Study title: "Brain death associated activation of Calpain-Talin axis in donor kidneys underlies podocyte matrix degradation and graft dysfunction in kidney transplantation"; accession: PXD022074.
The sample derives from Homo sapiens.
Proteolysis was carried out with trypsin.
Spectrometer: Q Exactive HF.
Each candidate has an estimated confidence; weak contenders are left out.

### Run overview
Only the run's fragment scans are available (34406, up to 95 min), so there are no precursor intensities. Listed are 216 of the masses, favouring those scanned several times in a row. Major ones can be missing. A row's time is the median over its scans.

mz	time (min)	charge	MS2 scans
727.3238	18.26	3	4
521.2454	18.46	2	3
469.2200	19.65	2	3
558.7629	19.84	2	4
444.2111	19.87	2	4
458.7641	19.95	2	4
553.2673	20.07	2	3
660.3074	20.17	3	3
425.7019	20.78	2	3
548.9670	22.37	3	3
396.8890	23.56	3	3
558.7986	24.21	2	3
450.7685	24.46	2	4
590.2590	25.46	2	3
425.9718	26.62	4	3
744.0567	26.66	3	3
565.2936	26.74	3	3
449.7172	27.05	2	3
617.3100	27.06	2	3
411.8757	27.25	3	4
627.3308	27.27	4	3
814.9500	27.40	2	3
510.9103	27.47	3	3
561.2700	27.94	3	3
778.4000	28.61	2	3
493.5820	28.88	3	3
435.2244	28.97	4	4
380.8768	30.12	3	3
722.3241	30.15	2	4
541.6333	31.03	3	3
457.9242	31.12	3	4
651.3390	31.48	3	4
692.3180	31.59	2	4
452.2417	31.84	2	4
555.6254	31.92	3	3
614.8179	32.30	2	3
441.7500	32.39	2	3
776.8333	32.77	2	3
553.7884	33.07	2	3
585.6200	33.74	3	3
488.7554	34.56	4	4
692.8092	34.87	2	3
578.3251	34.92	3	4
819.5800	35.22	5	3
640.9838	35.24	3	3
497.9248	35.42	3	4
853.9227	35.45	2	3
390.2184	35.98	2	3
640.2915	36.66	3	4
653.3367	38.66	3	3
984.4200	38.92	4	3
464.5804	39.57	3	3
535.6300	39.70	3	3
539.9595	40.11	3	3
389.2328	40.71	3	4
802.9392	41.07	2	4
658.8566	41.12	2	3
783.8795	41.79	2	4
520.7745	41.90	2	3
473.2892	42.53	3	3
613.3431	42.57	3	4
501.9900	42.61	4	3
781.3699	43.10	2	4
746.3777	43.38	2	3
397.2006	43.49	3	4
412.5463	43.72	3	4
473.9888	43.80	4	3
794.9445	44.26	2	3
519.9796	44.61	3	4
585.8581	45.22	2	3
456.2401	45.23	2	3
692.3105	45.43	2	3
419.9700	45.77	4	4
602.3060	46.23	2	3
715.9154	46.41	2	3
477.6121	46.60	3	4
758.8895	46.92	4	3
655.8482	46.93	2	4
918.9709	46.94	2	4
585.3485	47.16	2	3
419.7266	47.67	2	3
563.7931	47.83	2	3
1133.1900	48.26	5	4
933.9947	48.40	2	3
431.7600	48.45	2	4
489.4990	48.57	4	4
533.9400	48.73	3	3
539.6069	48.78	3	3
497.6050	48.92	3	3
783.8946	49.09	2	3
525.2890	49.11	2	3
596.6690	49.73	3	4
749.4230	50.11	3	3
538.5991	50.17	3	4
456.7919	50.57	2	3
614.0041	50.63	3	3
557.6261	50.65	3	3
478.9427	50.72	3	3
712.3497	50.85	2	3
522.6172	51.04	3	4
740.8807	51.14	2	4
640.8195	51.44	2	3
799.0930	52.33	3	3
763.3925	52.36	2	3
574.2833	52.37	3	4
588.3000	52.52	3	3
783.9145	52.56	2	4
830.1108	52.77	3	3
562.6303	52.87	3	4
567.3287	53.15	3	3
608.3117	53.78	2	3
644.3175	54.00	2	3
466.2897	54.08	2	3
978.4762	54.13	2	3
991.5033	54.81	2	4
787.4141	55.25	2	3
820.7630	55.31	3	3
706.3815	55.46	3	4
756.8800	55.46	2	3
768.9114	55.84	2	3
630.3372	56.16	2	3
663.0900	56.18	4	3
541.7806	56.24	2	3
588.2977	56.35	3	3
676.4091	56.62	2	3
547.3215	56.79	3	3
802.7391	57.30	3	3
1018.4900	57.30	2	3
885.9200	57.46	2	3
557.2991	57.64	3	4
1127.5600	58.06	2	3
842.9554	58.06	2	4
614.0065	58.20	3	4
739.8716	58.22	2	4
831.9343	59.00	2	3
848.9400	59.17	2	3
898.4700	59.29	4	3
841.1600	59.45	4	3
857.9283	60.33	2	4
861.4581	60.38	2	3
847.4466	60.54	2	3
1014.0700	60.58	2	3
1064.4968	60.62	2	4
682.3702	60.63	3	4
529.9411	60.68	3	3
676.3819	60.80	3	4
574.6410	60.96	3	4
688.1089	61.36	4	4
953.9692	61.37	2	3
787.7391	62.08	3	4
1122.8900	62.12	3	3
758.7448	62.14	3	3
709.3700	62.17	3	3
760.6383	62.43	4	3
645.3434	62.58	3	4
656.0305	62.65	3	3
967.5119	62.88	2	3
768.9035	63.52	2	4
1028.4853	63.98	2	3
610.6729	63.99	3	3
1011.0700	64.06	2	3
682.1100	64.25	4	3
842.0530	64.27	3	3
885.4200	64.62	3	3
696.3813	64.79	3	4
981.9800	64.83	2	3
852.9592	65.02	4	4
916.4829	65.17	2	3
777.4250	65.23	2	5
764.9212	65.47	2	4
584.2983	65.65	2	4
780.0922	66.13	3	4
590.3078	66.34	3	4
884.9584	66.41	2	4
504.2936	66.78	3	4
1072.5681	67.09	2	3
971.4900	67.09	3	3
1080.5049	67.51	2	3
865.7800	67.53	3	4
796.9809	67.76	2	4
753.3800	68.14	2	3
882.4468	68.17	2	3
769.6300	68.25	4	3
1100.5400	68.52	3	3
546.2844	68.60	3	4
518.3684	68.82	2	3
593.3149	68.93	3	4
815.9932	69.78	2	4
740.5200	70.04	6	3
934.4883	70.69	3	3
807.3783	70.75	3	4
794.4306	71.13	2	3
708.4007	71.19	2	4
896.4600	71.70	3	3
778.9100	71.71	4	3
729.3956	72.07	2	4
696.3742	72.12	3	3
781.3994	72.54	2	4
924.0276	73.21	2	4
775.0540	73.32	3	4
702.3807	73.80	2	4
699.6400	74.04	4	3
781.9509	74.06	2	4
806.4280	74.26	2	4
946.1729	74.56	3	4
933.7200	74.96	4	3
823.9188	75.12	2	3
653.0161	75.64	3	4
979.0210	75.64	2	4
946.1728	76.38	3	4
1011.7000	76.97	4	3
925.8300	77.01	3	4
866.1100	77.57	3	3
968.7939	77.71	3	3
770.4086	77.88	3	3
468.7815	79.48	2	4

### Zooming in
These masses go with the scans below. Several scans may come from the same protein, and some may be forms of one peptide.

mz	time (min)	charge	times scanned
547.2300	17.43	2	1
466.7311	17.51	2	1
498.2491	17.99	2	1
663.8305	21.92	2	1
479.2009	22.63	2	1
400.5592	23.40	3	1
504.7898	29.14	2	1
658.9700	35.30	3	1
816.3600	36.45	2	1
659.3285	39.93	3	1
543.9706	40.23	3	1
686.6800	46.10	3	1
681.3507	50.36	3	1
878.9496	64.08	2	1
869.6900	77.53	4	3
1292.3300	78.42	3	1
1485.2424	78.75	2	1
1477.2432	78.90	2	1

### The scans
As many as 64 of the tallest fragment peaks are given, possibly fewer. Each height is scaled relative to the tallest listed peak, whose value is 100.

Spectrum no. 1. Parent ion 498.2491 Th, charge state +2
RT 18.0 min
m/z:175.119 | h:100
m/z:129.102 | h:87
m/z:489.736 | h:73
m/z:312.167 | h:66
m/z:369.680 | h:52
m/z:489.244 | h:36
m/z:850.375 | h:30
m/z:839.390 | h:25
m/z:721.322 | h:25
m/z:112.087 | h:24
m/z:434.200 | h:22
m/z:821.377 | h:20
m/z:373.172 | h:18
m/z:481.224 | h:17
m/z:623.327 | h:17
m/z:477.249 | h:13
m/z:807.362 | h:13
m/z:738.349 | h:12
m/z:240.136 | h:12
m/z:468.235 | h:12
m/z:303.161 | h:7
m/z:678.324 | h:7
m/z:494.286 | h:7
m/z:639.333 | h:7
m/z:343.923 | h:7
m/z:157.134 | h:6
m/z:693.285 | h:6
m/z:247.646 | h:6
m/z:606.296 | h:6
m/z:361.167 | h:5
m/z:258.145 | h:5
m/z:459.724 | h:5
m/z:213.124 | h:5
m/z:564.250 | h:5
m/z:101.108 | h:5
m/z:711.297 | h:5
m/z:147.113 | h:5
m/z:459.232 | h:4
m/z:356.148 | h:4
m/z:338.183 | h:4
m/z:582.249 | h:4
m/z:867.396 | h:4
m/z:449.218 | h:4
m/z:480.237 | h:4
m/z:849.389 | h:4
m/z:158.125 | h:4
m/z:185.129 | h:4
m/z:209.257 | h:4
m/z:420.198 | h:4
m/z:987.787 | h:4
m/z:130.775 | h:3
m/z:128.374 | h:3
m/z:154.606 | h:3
Marked peaks:
175.119 y1
494.286 y3
623.327 y4
312.167 y4(2+)
738.349 y5
369.680 y5(2+)
867.396 y6
434.200 y6(2+)
258.145 b2
373.172 b3
821.377 b6
606.296 y4-NH3
303.161 y4-H2O(2+)
721.322 y5-NH3
361.167 y5-NH3(2+)
849.389 y6-H2O
850.375 y6-NH3
240.136 b2-H2O
356.148 b3-NH3
101.108 a1
489.244 parent-H2O(2+)
489.736 parent-NH3(2+)
449.218 internal EYR
112.087 imm R-NH3
Matches:
#1 KEDEYRR, high, 98%
From: Na(+)/dicarboxylate cotransporter 3 (SLC13A3, Q8WWT9)

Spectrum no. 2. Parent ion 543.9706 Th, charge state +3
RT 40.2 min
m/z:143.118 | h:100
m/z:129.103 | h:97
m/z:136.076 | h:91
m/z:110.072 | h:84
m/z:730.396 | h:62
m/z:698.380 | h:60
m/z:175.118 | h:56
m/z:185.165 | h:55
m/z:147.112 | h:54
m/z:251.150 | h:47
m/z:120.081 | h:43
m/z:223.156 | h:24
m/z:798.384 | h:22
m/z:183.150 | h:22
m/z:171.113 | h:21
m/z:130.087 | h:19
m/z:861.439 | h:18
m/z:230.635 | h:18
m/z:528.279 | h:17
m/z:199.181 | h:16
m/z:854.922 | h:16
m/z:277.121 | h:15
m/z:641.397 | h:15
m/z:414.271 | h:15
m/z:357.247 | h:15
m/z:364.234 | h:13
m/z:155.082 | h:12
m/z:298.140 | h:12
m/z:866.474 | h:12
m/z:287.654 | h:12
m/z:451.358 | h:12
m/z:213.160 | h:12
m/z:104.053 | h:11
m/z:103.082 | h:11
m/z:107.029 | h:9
Marked peaks:
147.112 y1
357.247 y3
414.271 y4
641.397 y6
730.396 y12(2+)
171.113 b2
698.380 b6
861.439 b7
129.103 y1-H2O
130.087 y1-NH3
143.118 a2
155.082 internal GP
185.165 internal VI-CO
213.160 internal VI
528.279 internal IREE
136.076 imm Y
Matches:
#1 AVIREEYQNLGPIK, high, 99%
From: Na(+)/dicarboxylate cotransporter 3 (SLC13A3, Q8WWT9)

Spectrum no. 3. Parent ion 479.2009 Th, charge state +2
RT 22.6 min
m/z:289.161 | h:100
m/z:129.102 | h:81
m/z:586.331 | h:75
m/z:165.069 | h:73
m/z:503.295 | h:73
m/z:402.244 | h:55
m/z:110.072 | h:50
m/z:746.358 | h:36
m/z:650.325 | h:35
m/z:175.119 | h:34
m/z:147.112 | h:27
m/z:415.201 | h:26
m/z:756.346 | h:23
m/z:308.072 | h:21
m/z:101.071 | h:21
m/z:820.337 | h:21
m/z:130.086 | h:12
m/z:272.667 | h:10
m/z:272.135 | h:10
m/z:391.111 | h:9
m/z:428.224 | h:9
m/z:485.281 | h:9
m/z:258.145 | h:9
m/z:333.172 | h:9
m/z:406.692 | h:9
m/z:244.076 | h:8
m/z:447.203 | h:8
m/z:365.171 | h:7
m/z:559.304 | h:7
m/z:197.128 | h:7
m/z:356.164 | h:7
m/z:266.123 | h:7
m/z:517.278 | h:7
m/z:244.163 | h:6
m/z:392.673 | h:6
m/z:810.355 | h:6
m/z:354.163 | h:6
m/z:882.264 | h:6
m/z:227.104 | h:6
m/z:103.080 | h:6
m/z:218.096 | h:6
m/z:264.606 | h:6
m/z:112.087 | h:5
Marked peaks:
175.119 y1
289.161 y3
402.244 y4
503.295 y5
650.325 y6
810.355 y7
308.072 b2
272.135 y3-NH3
485.281 y5-H2O
586.331 y6-CH4SO
746.358 y7-CH4SO
244.076 b2-CH4SO
391.111 b3-CH4SO
447.203 parent-CH4SO(2+)
112.087 imm R-NH3
Matches:
#1 M(+15.99)C(+57.02)M(+15.99)TLGGR, high, 99%
From: Mitochondrial inner membrane m-AAA protease component AFG3L2 (AFG3L2, Q9Y4W6)

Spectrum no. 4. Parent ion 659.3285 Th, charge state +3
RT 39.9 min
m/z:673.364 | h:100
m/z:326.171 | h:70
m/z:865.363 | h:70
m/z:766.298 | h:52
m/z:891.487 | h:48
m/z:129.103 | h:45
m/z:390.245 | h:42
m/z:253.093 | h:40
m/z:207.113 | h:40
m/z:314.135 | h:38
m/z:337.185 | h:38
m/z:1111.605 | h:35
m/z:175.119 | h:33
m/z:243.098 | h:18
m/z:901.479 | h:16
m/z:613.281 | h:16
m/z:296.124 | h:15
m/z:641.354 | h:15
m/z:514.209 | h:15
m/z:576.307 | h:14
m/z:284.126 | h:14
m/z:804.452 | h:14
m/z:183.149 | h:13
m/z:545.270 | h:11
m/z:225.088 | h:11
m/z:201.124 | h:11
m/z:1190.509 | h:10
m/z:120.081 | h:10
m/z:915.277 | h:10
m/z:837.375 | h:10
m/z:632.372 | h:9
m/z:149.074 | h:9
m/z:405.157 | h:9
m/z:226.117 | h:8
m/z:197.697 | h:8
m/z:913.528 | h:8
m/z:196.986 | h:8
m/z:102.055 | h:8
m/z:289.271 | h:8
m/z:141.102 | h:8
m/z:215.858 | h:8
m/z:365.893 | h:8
Marked peaks:
390.245 y3
576.307 y5
673.364 y6
337.185 y6(2+)
901.479 y8
1111.605 y10
253.093 b2
766.298 b7
865.363 b8
1190.509 b11
837.375 b16(2+)
129.103 y1-H2O
284.126 internal PGE
326.171 internal EVP
514.209 internal PGETE
613.281 internal PGETEV
102.055 imm E
Matches:
#1 DHPGETEVPLDLPADSRK, high, 99%
From: Na(+)/dicarboxylate cotransporter 3 (SLC13A3, Q8WWT9)

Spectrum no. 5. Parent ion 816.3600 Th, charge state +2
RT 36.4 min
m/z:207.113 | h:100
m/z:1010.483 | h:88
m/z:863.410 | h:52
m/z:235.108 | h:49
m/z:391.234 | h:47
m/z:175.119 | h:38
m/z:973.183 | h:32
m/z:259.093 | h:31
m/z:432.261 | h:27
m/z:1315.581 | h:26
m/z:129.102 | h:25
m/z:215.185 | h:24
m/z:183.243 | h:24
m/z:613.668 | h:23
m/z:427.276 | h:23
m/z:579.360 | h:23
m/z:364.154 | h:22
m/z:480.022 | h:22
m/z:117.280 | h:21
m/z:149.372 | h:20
Marked peaks:
175.119 y1
432.261 y3
863.410 y8
1010.483 y9
235.108 b2
364.154 b3
207.113 a2
259.093 internal EE
Matches:
#1 SFEEEFGTASDKER, fairly high, 90%
From: Crooked neck-like protein 1 (CRNKL1, Q9BZJ0)

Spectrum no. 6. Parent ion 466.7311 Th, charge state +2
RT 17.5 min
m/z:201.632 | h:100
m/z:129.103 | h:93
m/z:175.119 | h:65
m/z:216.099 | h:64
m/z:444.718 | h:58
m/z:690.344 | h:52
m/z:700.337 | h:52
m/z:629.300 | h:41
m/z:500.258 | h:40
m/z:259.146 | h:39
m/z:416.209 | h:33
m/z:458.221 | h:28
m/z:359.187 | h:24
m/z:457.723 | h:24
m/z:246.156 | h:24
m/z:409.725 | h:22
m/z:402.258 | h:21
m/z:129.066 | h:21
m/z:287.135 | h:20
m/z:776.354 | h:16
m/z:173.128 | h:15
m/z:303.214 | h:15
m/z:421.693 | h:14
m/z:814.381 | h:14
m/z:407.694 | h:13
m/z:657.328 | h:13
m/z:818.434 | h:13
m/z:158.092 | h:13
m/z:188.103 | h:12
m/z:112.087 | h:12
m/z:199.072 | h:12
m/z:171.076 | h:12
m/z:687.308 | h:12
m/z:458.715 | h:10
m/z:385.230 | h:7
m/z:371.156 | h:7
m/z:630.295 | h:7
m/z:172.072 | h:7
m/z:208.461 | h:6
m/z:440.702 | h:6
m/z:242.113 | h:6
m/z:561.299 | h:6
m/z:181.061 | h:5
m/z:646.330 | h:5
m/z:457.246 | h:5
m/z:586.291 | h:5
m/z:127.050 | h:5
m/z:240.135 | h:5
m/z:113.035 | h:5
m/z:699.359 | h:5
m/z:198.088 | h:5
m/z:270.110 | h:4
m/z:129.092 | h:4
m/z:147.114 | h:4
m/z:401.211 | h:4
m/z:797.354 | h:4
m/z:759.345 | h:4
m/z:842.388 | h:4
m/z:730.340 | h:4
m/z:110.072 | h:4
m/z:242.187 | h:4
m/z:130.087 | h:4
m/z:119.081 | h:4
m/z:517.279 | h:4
Marked peaks:
175.119 y1
246.156 y2
402.258 y3
517.279 y4
259.146 y4(2+)
646.330 y5
359.187 y6(2+)
416.209 y7(2+)
216.099 b2
287.135 b3
687.308 b6
158.092 y1-NH3
385.230 y3-NH3
500.258 y4-NH3
629.300 y5-NH3
699.359 y6-H2O
700.337 y6-NH3
814.381 y7-NH3
407.694 y7-NH3(2+)
198.088 b2-H2O
199.072 b2-NH3
270.110 b3-NH3
188.103 a2
457.723 parent-H2O(2+)
458.221 parent-NH3(2+)
112.087 imm R-NH3
Matches:
#1 TNAEDRAR, high, 99%
From: Na(+)/dicarboxylate cotransporter 3 (SLC13A3, Q8WWT9)

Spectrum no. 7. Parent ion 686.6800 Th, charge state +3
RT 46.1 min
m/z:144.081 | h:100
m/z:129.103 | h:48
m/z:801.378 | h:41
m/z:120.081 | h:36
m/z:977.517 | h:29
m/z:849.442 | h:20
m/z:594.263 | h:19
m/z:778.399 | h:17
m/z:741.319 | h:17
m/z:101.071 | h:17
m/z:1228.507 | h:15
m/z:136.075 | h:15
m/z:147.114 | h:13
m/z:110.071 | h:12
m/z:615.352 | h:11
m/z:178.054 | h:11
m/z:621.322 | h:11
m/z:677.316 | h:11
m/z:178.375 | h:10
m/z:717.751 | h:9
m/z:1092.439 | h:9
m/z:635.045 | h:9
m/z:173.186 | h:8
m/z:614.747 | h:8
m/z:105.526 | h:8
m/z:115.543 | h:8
Marked peaks:
147.114 y1
594.263 y5
741.319 y6
801.378 y14(2+)
615.352 b6
778.399 b7
849.442 b8
977.517 b9
129.103 y1-H2O
101.071 imm Q
120.081 imm F
136.075 imm Y
Matches:
#1 KVTQSAYAQIVQFGM(+15.99)NEK, fairly high, 90%
From: Mitochondrial inner membrane m-AAA protease component AFG3L2 (AFG3L2, Q9Y4W6)

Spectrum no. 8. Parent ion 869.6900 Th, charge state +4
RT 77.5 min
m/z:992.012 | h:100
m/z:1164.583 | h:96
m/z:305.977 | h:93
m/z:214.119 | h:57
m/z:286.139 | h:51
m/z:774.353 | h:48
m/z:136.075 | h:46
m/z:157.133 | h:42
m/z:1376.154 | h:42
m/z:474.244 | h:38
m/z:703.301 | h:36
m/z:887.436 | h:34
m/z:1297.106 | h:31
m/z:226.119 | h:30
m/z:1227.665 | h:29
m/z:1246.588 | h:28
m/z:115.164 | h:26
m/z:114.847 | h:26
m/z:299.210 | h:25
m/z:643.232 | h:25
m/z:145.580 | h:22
Marked peaks:
474.244 y4
703.301 y6
774.353 y7
887.436 y8
992.012 y18(2+)
1246.588 y22(2+)
1297.106 y23(2+)
1376.154 y25(2+)
214.119 b3
286.139 internal GID
136.075 imm Y
Matches:
#1 AAAIGIDLGTTYSC(+57.02)VGVFQ(+0.98)HGKVEIIANDQGNR, low, 40%
#2 AAAIGIDLGTTYSC(+57.02)VGVFQHGKVEIIANDQGNR selected as M+1, low, 40%
Either deamidation, or the instrument picked a heavier isotope.
From: Heat shock 70 kDa protein 1A (HSPA1A, P0DMV8), if the peptide is right

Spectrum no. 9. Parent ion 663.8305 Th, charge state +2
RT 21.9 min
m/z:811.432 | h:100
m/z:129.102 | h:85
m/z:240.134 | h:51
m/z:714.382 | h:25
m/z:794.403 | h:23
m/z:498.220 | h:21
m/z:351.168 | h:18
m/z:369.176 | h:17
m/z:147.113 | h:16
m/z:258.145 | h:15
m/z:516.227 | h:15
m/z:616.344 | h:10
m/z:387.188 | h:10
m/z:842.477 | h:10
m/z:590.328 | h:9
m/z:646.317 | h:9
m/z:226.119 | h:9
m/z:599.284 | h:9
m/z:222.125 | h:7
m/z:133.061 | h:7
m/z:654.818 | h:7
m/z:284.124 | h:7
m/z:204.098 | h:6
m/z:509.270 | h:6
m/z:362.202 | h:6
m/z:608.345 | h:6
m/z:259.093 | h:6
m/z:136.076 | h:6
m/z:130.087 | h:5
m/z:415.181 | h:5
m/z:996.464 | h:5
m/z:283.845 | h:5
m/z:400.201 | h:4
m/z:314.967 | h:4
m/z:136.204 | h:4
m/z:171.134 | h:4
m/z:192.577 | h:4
Marked peaks:
133.061 y1
204.098 y2
714.382 y7
811.432 y8
258.145 b2
387.188 b3
516.227 b4
794.403 y8-NH3
240.134 b2-H2O
369.176 b3-H2O
498.220 b4-H2O
654.818 parent-H2O(2+)
259.093 internal EE
284.124 internal PGE
509.270 internal PPGEK
608.345 internal PPGEKV
Matches:
#1 EKEEPPGEKVAN, high, 99%
From: Mitochondrial inner membrane m-AAA protease component AFG3L2 (AFG3L2, Q9Y4W6)

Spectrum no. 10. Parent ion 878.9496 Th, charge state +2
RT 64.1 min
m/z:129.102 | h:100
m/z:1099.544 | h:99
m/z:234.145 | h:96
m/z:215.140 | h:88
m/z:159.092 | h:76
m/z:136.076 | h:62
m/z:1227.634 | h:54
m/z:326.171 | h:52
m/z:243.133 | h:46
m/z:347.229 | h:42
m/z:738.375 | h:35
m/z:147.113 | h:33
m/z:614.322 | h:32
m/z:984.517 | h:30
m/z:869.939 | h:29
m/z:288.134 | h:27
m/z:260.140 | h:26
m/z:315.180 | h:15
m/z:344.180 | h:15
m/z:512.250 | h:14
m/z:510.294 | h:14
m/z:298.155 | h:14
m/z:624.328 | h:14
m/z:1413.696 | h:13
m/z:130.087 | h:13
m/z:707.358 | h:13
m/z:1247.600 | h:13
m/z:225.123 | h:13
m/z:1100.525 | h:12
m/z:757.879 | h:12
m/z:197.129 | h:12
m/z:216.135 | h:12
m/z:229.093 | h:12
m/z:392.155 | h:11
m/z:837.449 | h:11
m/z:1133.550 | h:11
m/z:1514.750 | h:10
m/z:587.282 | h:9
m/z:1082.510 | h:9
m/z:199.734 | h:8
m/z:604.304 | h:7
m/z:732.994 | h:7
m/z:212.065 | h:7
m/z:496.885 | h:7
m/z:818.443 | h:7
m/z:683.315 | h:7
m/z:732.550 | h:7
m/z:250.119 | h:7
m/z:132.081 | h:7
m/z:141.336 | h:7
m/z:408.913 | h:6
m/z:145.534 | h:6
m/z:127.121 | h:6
Marked peaks:
147.113 y1
234.145 y2
347.229 y3
510.294 y4
624.328 y5
738.375 y6
837.449 y7
984.517 y8
1099.544 y9
1227.634 y10
614.322 y10(2+)
1413.696 y11
707.358 y11(2+)
1514.750 y12
757.879 y12(2+)
243.133 b2
344.180 b3
1133.550 b9
1247.600 b10
129.102 y1-H2O
130.087 y1-NH3
216.135 y2-H2O
1082.510 y9-NH3
225.123 b2-H2O
326.171 b3-H2O
512.250 b4-H2O
215.140 a2
869.939 parent-H2O(2+)
229.093 internal NN
260.140 internal TW-CO
288.134 internal TW
315.180 internal WK
392.155 internal NNY
136.076 imm Y
159.092 imm W
Matches:
#1 EITWKDFVNNYLSK, high, 99%
From: Mitochondrial inner membrane m-AAA protease component AFG3L2 (AFG3L2, Q9Y4W6)

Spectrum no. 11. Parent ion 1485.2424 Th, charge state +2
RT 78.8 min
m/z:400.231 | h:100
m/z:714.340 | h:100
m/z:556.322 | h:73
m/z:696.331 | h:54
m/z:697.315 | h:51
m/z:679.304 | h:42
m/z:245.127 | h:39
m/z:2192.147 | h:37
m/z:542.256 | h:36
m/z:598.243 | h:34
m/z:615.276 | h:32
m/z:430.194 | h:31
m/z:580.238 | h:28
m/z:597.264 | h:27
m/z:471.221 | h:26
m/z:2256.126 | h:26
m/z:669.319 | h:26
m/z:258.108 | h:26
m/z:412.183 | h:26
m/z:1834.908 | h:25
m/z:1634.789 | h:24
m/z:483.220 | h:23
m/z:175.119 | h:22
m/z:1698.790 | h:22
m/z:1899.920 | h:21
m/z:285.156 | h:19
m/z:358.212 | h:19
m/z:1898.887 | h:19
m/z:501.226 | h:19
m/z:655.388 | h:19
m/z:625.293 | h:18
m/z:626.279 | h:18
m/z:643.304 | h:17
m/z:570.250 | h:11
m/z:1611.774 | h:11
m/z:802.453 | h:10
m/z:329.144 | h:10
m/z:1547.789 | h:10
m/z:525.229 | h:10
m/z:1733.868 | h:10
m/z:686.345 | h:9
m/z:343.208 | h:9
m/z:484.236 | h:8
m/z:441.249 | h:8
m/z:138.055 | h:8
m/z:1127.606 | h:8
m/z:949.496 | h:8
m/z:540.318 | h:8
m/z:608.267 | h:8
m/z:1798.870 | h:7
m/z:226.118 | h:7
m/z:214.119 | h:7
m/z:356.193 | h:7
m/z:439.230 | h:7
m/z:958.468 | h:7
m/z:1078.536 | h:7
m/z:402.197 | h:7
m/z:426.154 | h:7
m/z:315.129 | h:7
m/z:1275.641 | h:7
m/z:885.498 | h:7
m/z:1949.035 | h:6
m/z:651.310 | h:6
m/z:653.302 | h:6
Marked peaks:
175.119 y1
343.208 y3
400.231 y4
556.322 y6
655.388 y7
802.453 y8
949.496 y9
1078.536 y10
1611.774 y15
1698.790 y16
2256.126 y21
430.194 b5
501.226 b6
615.276 b7
714.340 b8
958.468 b10
885.498 y9-CH4SO
1547.789 y15-CH4SO
2192.147 y21-CH4SO
226.118 b3-H2O
412.183 b5-H2O
483.220 b6-H2O
597.264 b7-H2O
598.243 b7-NH3
696.331 b8-H2O
697.315 b8-NH3
402.197 a5
686.345 a8
214.119 internal NV
245.127 internal PF
258.108 internal AGE
285.156 internal ANV
315.129 internal EAN
329.144 internal AGEA
358.212 internal PFI
Matches:
#1 ATAGEANVPFITVSGSEFLEM(+15.99)FVGVGPAR, high, 99%
From: Mitochondrial inner membrane m-AAA protease component AFG3L2 (AFG3L2, Q9Y4W6)

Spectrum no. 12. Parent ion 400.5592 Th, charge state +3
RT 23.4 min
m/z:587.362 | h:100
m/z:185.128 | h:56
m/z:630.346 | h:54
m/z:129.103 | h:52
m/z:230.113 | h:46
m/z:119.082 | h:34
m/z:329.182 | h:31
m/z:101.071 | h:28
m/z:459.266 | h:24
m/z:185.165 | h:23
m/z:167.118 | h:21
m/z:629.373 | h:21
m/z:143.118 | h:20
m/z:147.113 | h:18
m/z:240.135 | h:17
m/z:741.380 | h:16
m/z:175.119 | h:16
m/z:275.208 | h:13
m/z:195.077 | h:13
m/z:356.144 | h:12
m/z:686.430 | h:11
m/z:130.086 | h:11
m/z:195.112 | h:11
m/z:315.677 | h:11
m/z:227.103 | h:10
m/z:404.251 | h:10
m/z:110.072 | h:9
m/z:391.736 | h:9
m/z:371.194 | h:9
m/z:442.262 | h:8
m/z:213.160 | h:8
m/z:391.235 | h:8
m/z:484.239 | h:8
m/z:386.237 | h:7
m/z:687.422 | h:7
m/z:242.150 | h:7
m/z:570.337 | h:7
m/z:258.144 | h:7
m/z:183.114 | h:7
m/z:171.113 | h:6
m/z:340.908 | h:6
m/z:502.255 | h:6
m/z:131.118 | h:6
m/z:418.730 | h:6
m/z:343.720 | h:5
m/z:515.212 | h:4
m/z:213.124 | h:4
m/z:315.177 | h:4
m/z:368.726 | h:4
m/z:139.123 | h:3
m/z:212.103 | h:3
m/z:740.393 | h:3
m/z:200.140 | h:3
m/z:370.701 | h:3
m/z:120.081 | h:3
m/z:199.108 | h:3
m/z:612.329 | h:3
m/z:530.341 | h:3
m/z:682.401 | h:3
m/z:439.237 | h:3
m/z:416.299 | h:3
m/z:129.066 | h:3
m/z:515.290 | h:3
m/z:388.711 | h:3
Marked peaks:
147.113 y1
275.208 y2
404.251 y3
630.346 y5
315.677 y5(2+)
230.113 b2
329.182 b3
442.262 b4
129.103 y1-H2O
130.086 y1-NH3
386.237 y3-H2O
258.144 y4-H2O(2+)
740.393 y6-H2O
741.380 y6-NH3
370.701 y6-H2O(2+)
371.194 y6-NH3(2+)
212.103 b2-H2O
356.144 internal PEE
484.239 internal PEEK
101.071 imm Q
Matches:
#1 TQVLQPEEKK, high, 99%
From: Mitochondrial inner membrane m-AAA protease component AFG3L2 (AFG3L2, Q9Y4W6)

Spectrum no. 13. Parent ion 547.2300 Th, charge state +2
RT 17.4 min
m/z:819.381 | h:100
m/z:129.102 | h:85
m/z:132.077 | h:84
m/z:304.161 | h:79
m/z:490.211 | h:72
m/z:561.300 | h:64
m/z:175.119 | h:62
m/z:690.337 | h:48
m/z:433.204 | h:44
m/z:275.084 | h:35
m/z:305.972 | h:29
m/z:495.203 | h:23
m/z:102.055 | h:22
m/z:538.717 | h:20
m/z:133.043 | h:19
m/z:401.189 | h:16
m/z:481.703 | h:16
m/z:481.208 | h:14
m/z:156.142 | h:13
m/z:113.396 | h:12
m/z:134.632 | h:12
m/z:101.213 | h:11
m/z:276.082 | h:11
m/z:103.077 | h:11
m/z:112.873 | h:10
Marked peaks:
175.119 y1
304.161 y2
433.204 y3
561.300 y4
690.337 y5
819.381 y6
490.211 y7(2+)
275.084 b2
401.189 y6-H2O(2+)
481.208 y7-H2O(2+)
481.703 y7-NH3(2+)
538.717 parent-NH3(2+)
102.055 imm E
133.043 imm C(cam)
Matches:
#1 NC(+57.02)EEKEER, fairly high, 90%
From: Crooked neck-like protein 1 (CRNKL1, Q9BZJ0)

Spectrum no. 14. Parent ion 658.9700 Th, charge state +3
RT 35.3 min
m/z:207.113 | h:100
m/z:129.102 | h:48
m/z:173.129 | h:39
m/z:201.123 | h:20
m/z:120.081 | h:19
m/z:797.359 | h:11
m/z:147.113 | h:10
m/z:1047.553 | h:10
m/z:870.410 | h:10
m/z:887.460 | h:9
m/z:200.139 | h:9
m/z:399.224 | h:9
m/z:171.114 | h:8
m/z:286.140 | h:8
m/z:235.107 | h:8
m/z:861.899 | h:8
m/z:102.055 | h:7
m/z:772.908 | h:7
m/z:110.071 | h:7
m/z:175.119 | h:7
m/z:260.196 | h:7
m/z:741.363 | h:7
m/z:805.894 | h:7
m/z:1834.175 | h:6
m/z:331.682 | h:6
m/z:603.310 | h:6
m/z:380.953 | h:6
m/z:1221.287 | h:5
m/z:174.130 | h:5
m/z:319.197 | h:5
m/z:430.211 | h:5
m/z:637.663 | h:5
Marked peaks:
147.113 y1
1047.553 y9
603.310 y11(2+)
741.363 y13(2+)
805.894 y14(2+)
870.410 y15(2+)
235.107 b2
129.102 y1-H2O
797.359 y14-NH3(2+)
861.899 y15-NH3(2+)
207.113 a2
102.055 imm E
120.081 imm F
Matches:
#1 SFEEEFGTASDKERVDK selected as M+1, fairly high, 90%
From: Crooked neck-like protein 1 (CRNKL1, Q9BZJ0)

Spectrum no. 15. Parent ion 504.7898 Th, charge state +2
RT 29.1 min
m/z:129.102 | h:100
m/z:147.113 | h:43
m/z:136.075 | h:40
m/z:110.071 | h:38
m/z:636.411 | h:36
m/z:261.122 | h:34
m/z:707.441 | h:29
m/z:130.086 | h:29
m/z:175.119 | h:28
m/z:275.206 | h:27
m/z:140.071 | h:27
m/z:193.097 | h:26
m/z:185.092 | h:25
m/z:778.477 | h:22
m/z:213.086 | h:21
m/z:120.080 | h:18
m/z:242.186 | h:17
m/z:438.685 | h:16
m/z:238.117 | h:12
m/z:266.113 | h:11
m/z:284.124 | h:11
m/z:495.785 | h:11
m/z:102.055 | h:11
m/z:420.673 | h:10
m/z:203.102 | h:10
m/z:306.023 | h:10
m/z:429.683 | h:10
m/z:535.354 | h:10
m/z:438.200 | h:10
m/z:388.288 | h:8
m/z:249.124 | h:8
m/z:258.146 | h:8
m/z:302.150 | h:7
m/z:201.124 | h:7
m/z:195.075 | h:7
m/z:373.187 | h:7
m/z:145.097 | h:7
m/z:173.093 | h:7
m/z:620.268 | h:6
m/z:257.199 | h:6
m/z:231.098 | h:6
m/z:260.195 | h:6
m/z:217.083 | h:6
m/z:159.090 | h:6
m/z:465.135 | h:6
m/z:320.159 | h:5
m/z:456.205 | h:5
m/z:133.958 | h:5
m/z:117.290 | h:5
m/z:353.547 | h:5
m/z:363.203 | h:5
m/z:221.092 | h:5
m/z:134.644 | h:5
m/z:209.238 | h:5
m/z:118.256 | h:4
Marked peaks:
147.113 y1
275.206 y2
388.288 y3
535.354 y4
636.411 y5
707.441 y6
778.477 y7
231.098 b2
129.102 y1-H2O
130.086 y1-NH3
213.086 b2-H2O
284.124 b3-H2O
456.205 b5-H2O
102.055 a1
203.102 a2
495.785 parent-H2O(2+)
302.150 internal ATF-H2O
320.159 internal ATF
120.080 imm F
Matches:
#1 ETAATFLKK, high, 99%
From: Nuclear protein localization protein 4 homolog (NPLOC4, Q8TAT6)

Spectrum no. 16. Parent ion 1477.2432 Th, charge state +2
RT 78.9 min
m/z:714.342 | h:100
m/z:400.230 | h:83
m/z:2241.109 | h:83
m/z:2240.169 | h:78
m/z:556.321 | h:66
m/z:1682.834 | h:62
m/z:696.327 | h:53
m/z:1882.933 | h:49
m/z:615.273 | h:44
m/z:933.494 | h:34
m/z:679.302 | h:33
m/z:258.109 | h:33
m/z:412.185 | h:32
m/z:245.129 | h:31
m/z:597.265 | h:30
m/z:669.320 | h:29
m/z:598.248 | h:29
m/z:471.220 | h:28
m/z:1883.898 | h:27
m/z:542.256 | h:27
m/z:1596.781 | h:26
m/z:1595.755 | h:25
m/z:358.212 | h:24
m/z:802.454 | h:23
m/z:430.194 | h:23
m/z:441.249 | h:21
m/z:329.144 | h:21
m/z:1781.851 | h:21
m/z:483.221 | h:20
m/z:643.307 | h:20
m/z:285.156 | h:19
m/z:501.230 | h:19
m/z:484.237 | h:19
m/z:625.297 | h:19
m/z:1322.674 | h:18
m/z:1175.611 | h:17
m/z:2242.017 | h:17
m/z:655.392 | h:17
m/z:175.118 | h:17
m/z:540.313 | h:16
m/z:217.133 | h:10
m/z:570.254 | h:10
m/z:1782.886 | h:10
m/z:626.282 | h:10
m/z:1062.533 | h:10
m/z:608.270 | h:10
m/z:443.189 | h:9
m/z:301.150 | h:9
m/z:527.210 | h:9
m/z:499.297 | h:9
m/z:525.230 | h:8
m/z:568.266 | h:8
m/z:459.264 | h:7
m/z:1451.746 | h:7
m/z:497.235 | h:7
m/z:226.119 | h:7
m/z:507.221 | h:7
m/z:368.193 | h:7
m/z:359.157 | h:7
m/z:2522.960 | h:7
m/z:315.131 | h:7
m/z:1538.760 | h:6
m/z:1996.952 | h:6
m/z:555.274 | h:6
Compared with scan 11, the neutral mass is about 16.00 Da lighter. Shared peaks include scan 11's b6, b7, b8, y1, y4, y6, y7 and y8. Shifted by that mass: scan 11's y9 to 933.494, y10 to 1062.533, y21 to 2240.169.
Marked peaks:
175.118 y1
400.230 y4
499.297 y5
556.321 y6
655.392 y7
802.454 y8
933.494 y9
1062.533 y10
1175.611 y11
1322.674 y12
1451.746 y13
1538.760 y14
1682.834 y16
1882.933 y18
2240.169 y21
301.150 b4
430.194 b5
501.230 b6
615.273 b7
714.342 b8
226.119 b3-H2O
412.185 b5-H2O
483.221 b6-H2O
597.265 b7-H2O
598.248 b7-NH3
696.327 b8-H2O
217.133 internal PF-CO
245.129 internal PF
258.109 internal AGE
285.156 internal ANV
315.131 internal EAN
329.144 internal AGEA
358.212 internal PFI
359.157 internal TAGE
Matches:
#1 ATAGEANVPFITVSGSEFLEMFVGVGPAR, high, 99%
From: Mitochondrial inner membrane m-AAA protease component AFG3L2 (AFG3L2, Q9Y4W6)

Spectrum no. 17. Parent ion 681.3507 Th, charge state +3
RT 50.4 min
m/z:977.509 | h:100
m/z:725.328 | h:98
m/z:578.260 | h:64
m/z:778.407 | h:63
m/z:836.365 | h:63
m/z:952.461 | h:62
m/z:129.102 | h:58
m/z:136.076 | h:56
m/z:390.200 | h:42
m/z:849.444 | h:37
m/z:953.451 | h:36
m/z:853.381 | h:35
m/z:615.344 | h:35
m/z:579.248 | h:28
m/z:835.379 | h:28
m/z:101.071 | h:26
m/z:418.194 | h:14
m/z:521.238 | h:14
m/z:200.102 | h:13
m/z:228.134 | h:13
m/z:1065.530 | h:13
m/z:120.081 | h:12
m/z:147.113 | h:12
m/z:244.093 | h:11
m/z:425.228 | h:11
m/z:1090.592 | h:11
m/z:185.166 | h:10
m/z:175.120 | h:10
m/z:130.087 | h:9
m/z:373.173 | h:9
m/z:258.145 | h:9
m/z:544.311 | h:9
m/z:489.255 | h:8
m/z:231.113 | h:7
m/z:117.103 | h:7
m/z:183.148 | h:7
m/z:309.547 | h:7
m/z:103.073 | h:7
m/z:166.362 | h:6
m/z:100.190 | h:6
Compared with scan 7, this peptide measures about 15.99 Da lighter. The peaks in common include that scan's b6, b7, b8, b9 and y1. Shifted by that mass: that scan's y6 to 725.328.
Marked peaks:
147.113 y1
390.200 y3
521.238 y4
578.260 y5
725.328 y6
853.381 y7
952.461 y8
1065.530 y9
544.311 b5
615.344 b6
778.407 b7
849.444 b8
425.228 b8(2+)
977.509 b9
489.255 b9(2+)
1090.592 b10
129.102 y1-H2O
130.087 y1-NH3
258.145 y2-H2O
373.173 y3-NH3
835.379 y7-H2O
836.365 y7-NH3
418.194 y7-H2O(2+)
200.102 internal AQ
228.134 internal VQ
244.093 internal NE
101.071 imm Q
120.081 imm F
136.076 imm Y
Matches:
#1 KVTQSAYAQIVQFGMNEK, high, 99%
From: Mitochondrial inner membrane m-AAA protease component AFG3L2 (AFG3L2, Q9Y4W6)

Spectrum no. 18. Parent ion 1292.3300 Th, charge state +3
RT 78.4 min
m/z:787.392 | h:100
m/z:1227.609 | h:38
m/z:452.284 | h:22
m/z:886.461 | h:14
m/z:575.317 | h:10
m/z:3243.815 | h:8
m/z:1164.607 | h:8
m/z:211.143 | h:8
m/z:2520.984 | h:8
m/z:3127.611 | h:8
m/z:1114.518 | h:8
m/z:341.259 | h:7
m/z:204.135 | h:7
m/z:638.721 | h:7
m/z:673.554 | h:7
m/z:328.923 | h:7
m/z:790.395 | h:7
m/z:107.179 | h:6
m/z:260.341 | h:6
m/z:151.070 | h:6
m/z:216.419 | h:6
Marked peaks:
204.135 y2
575.317 y6
787.392 y8
886.461 y9
1114.518 b10
1227.609 b11
1164.607 b22-H2O(2+)
211.143 internal IP
452.284 internal PLLQ
Matches:
#1 KPM(+15.99)YYTGGSLIPLLQLPGDDGLNVEWLVPDVQGSGK selected as M+2, very low, 35%
#2 KPM(+15.99)YYTGGSLIPLLQLPGDDGLN(+0.98)VEWLVPDVQGSGK selected as M+1, very low, 15%
Either deamidation, or the instrument picked a heavier isotope.
From: Protein FAM151A (FAM151A, Q8WW52), if the peptide is right

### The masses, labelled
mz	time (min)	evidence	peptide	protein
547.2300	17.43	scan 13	NC(+57.02)EEKEER	CRNKL1
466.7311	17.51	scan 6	TNAEDRAR	SLC13A3
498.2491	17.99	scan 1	KEDEYRR	SLC13A3
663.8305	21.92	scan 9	EKEEPPGEKVAN	AFG3L2
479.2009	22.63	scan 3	M(+15.99)C(+57.02)M(+15.99)TLGGR	AFG3L2
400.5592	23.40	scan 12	TQVLQPEEKK	AFG3L2
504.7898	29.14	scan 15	ETAATFLKK	NPLOC4
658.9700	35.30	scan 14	SFEEEFGTASDKERVDK selected as M+1	CRNKL1
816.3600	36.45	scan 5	SFEEEFGTASDKER	CRNKL1
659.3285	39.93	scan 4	DHPGETEVPLDLPADSRK	SLC13A3
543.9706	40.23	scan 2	AVIREEYQNLGPIK	SLC13A3
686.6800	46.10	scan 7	KVTQSAYAQIVQFGM(+15.99)NEK	AFG3L2
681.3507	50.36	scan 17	KVTQSAYAQIVQFGMNEK	AFG3L2
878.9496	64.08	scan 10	EITWKDFVNNYLSK	AFG3L2
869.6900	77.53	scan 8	AAAIGIDLGTTYSC(+57.02)VGVFQ(+0.98)HGKVEIIANDQGNR (only a guess)	HSPA1A, if the peptide is right
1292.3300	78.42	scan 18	KPM(+15.99)YYTGGSLIPLLQLPGDDGLNVEWLVPDVQGSGK selected as M+2 (only a guess)	FAM151A, if the peptide is right
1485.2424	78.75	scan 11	ATAGEANVPFITVSGSEFLEM(+15.99)FVGVGPAR	AFG3L2
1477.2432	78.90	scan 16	ATAGEANVPFITVSGSEFLEMFVGVGPAR	AFG3L2

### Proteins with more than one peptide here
- Scans 1, 2, 4 and 6: 4 peptides of Na(+)/dicarboxylate cotransporter 3 (SLC13A3, Q8WWT9). These scans cover residues 205-228 and 318-339 of its 602 residues.
- Scans 3, 7, 9, 10, 11, 12, 16 and 17: 6 peptides of Mitochondrial inner membrane m-AAA protease component AFG3L2 (AFG3L2, Q9Y4W6). These scans cover residues 169-182, 360-388, 560-569, 625-632, 652-669 and 786-797 of its 797 residues.
- Scans 5, 13 and 14: 3 peptides of Crooked neck-like protein 1 (CRNKL1, Q9BZJ0). These scans cover residues 744-751 and 760-776 of its 848 residues.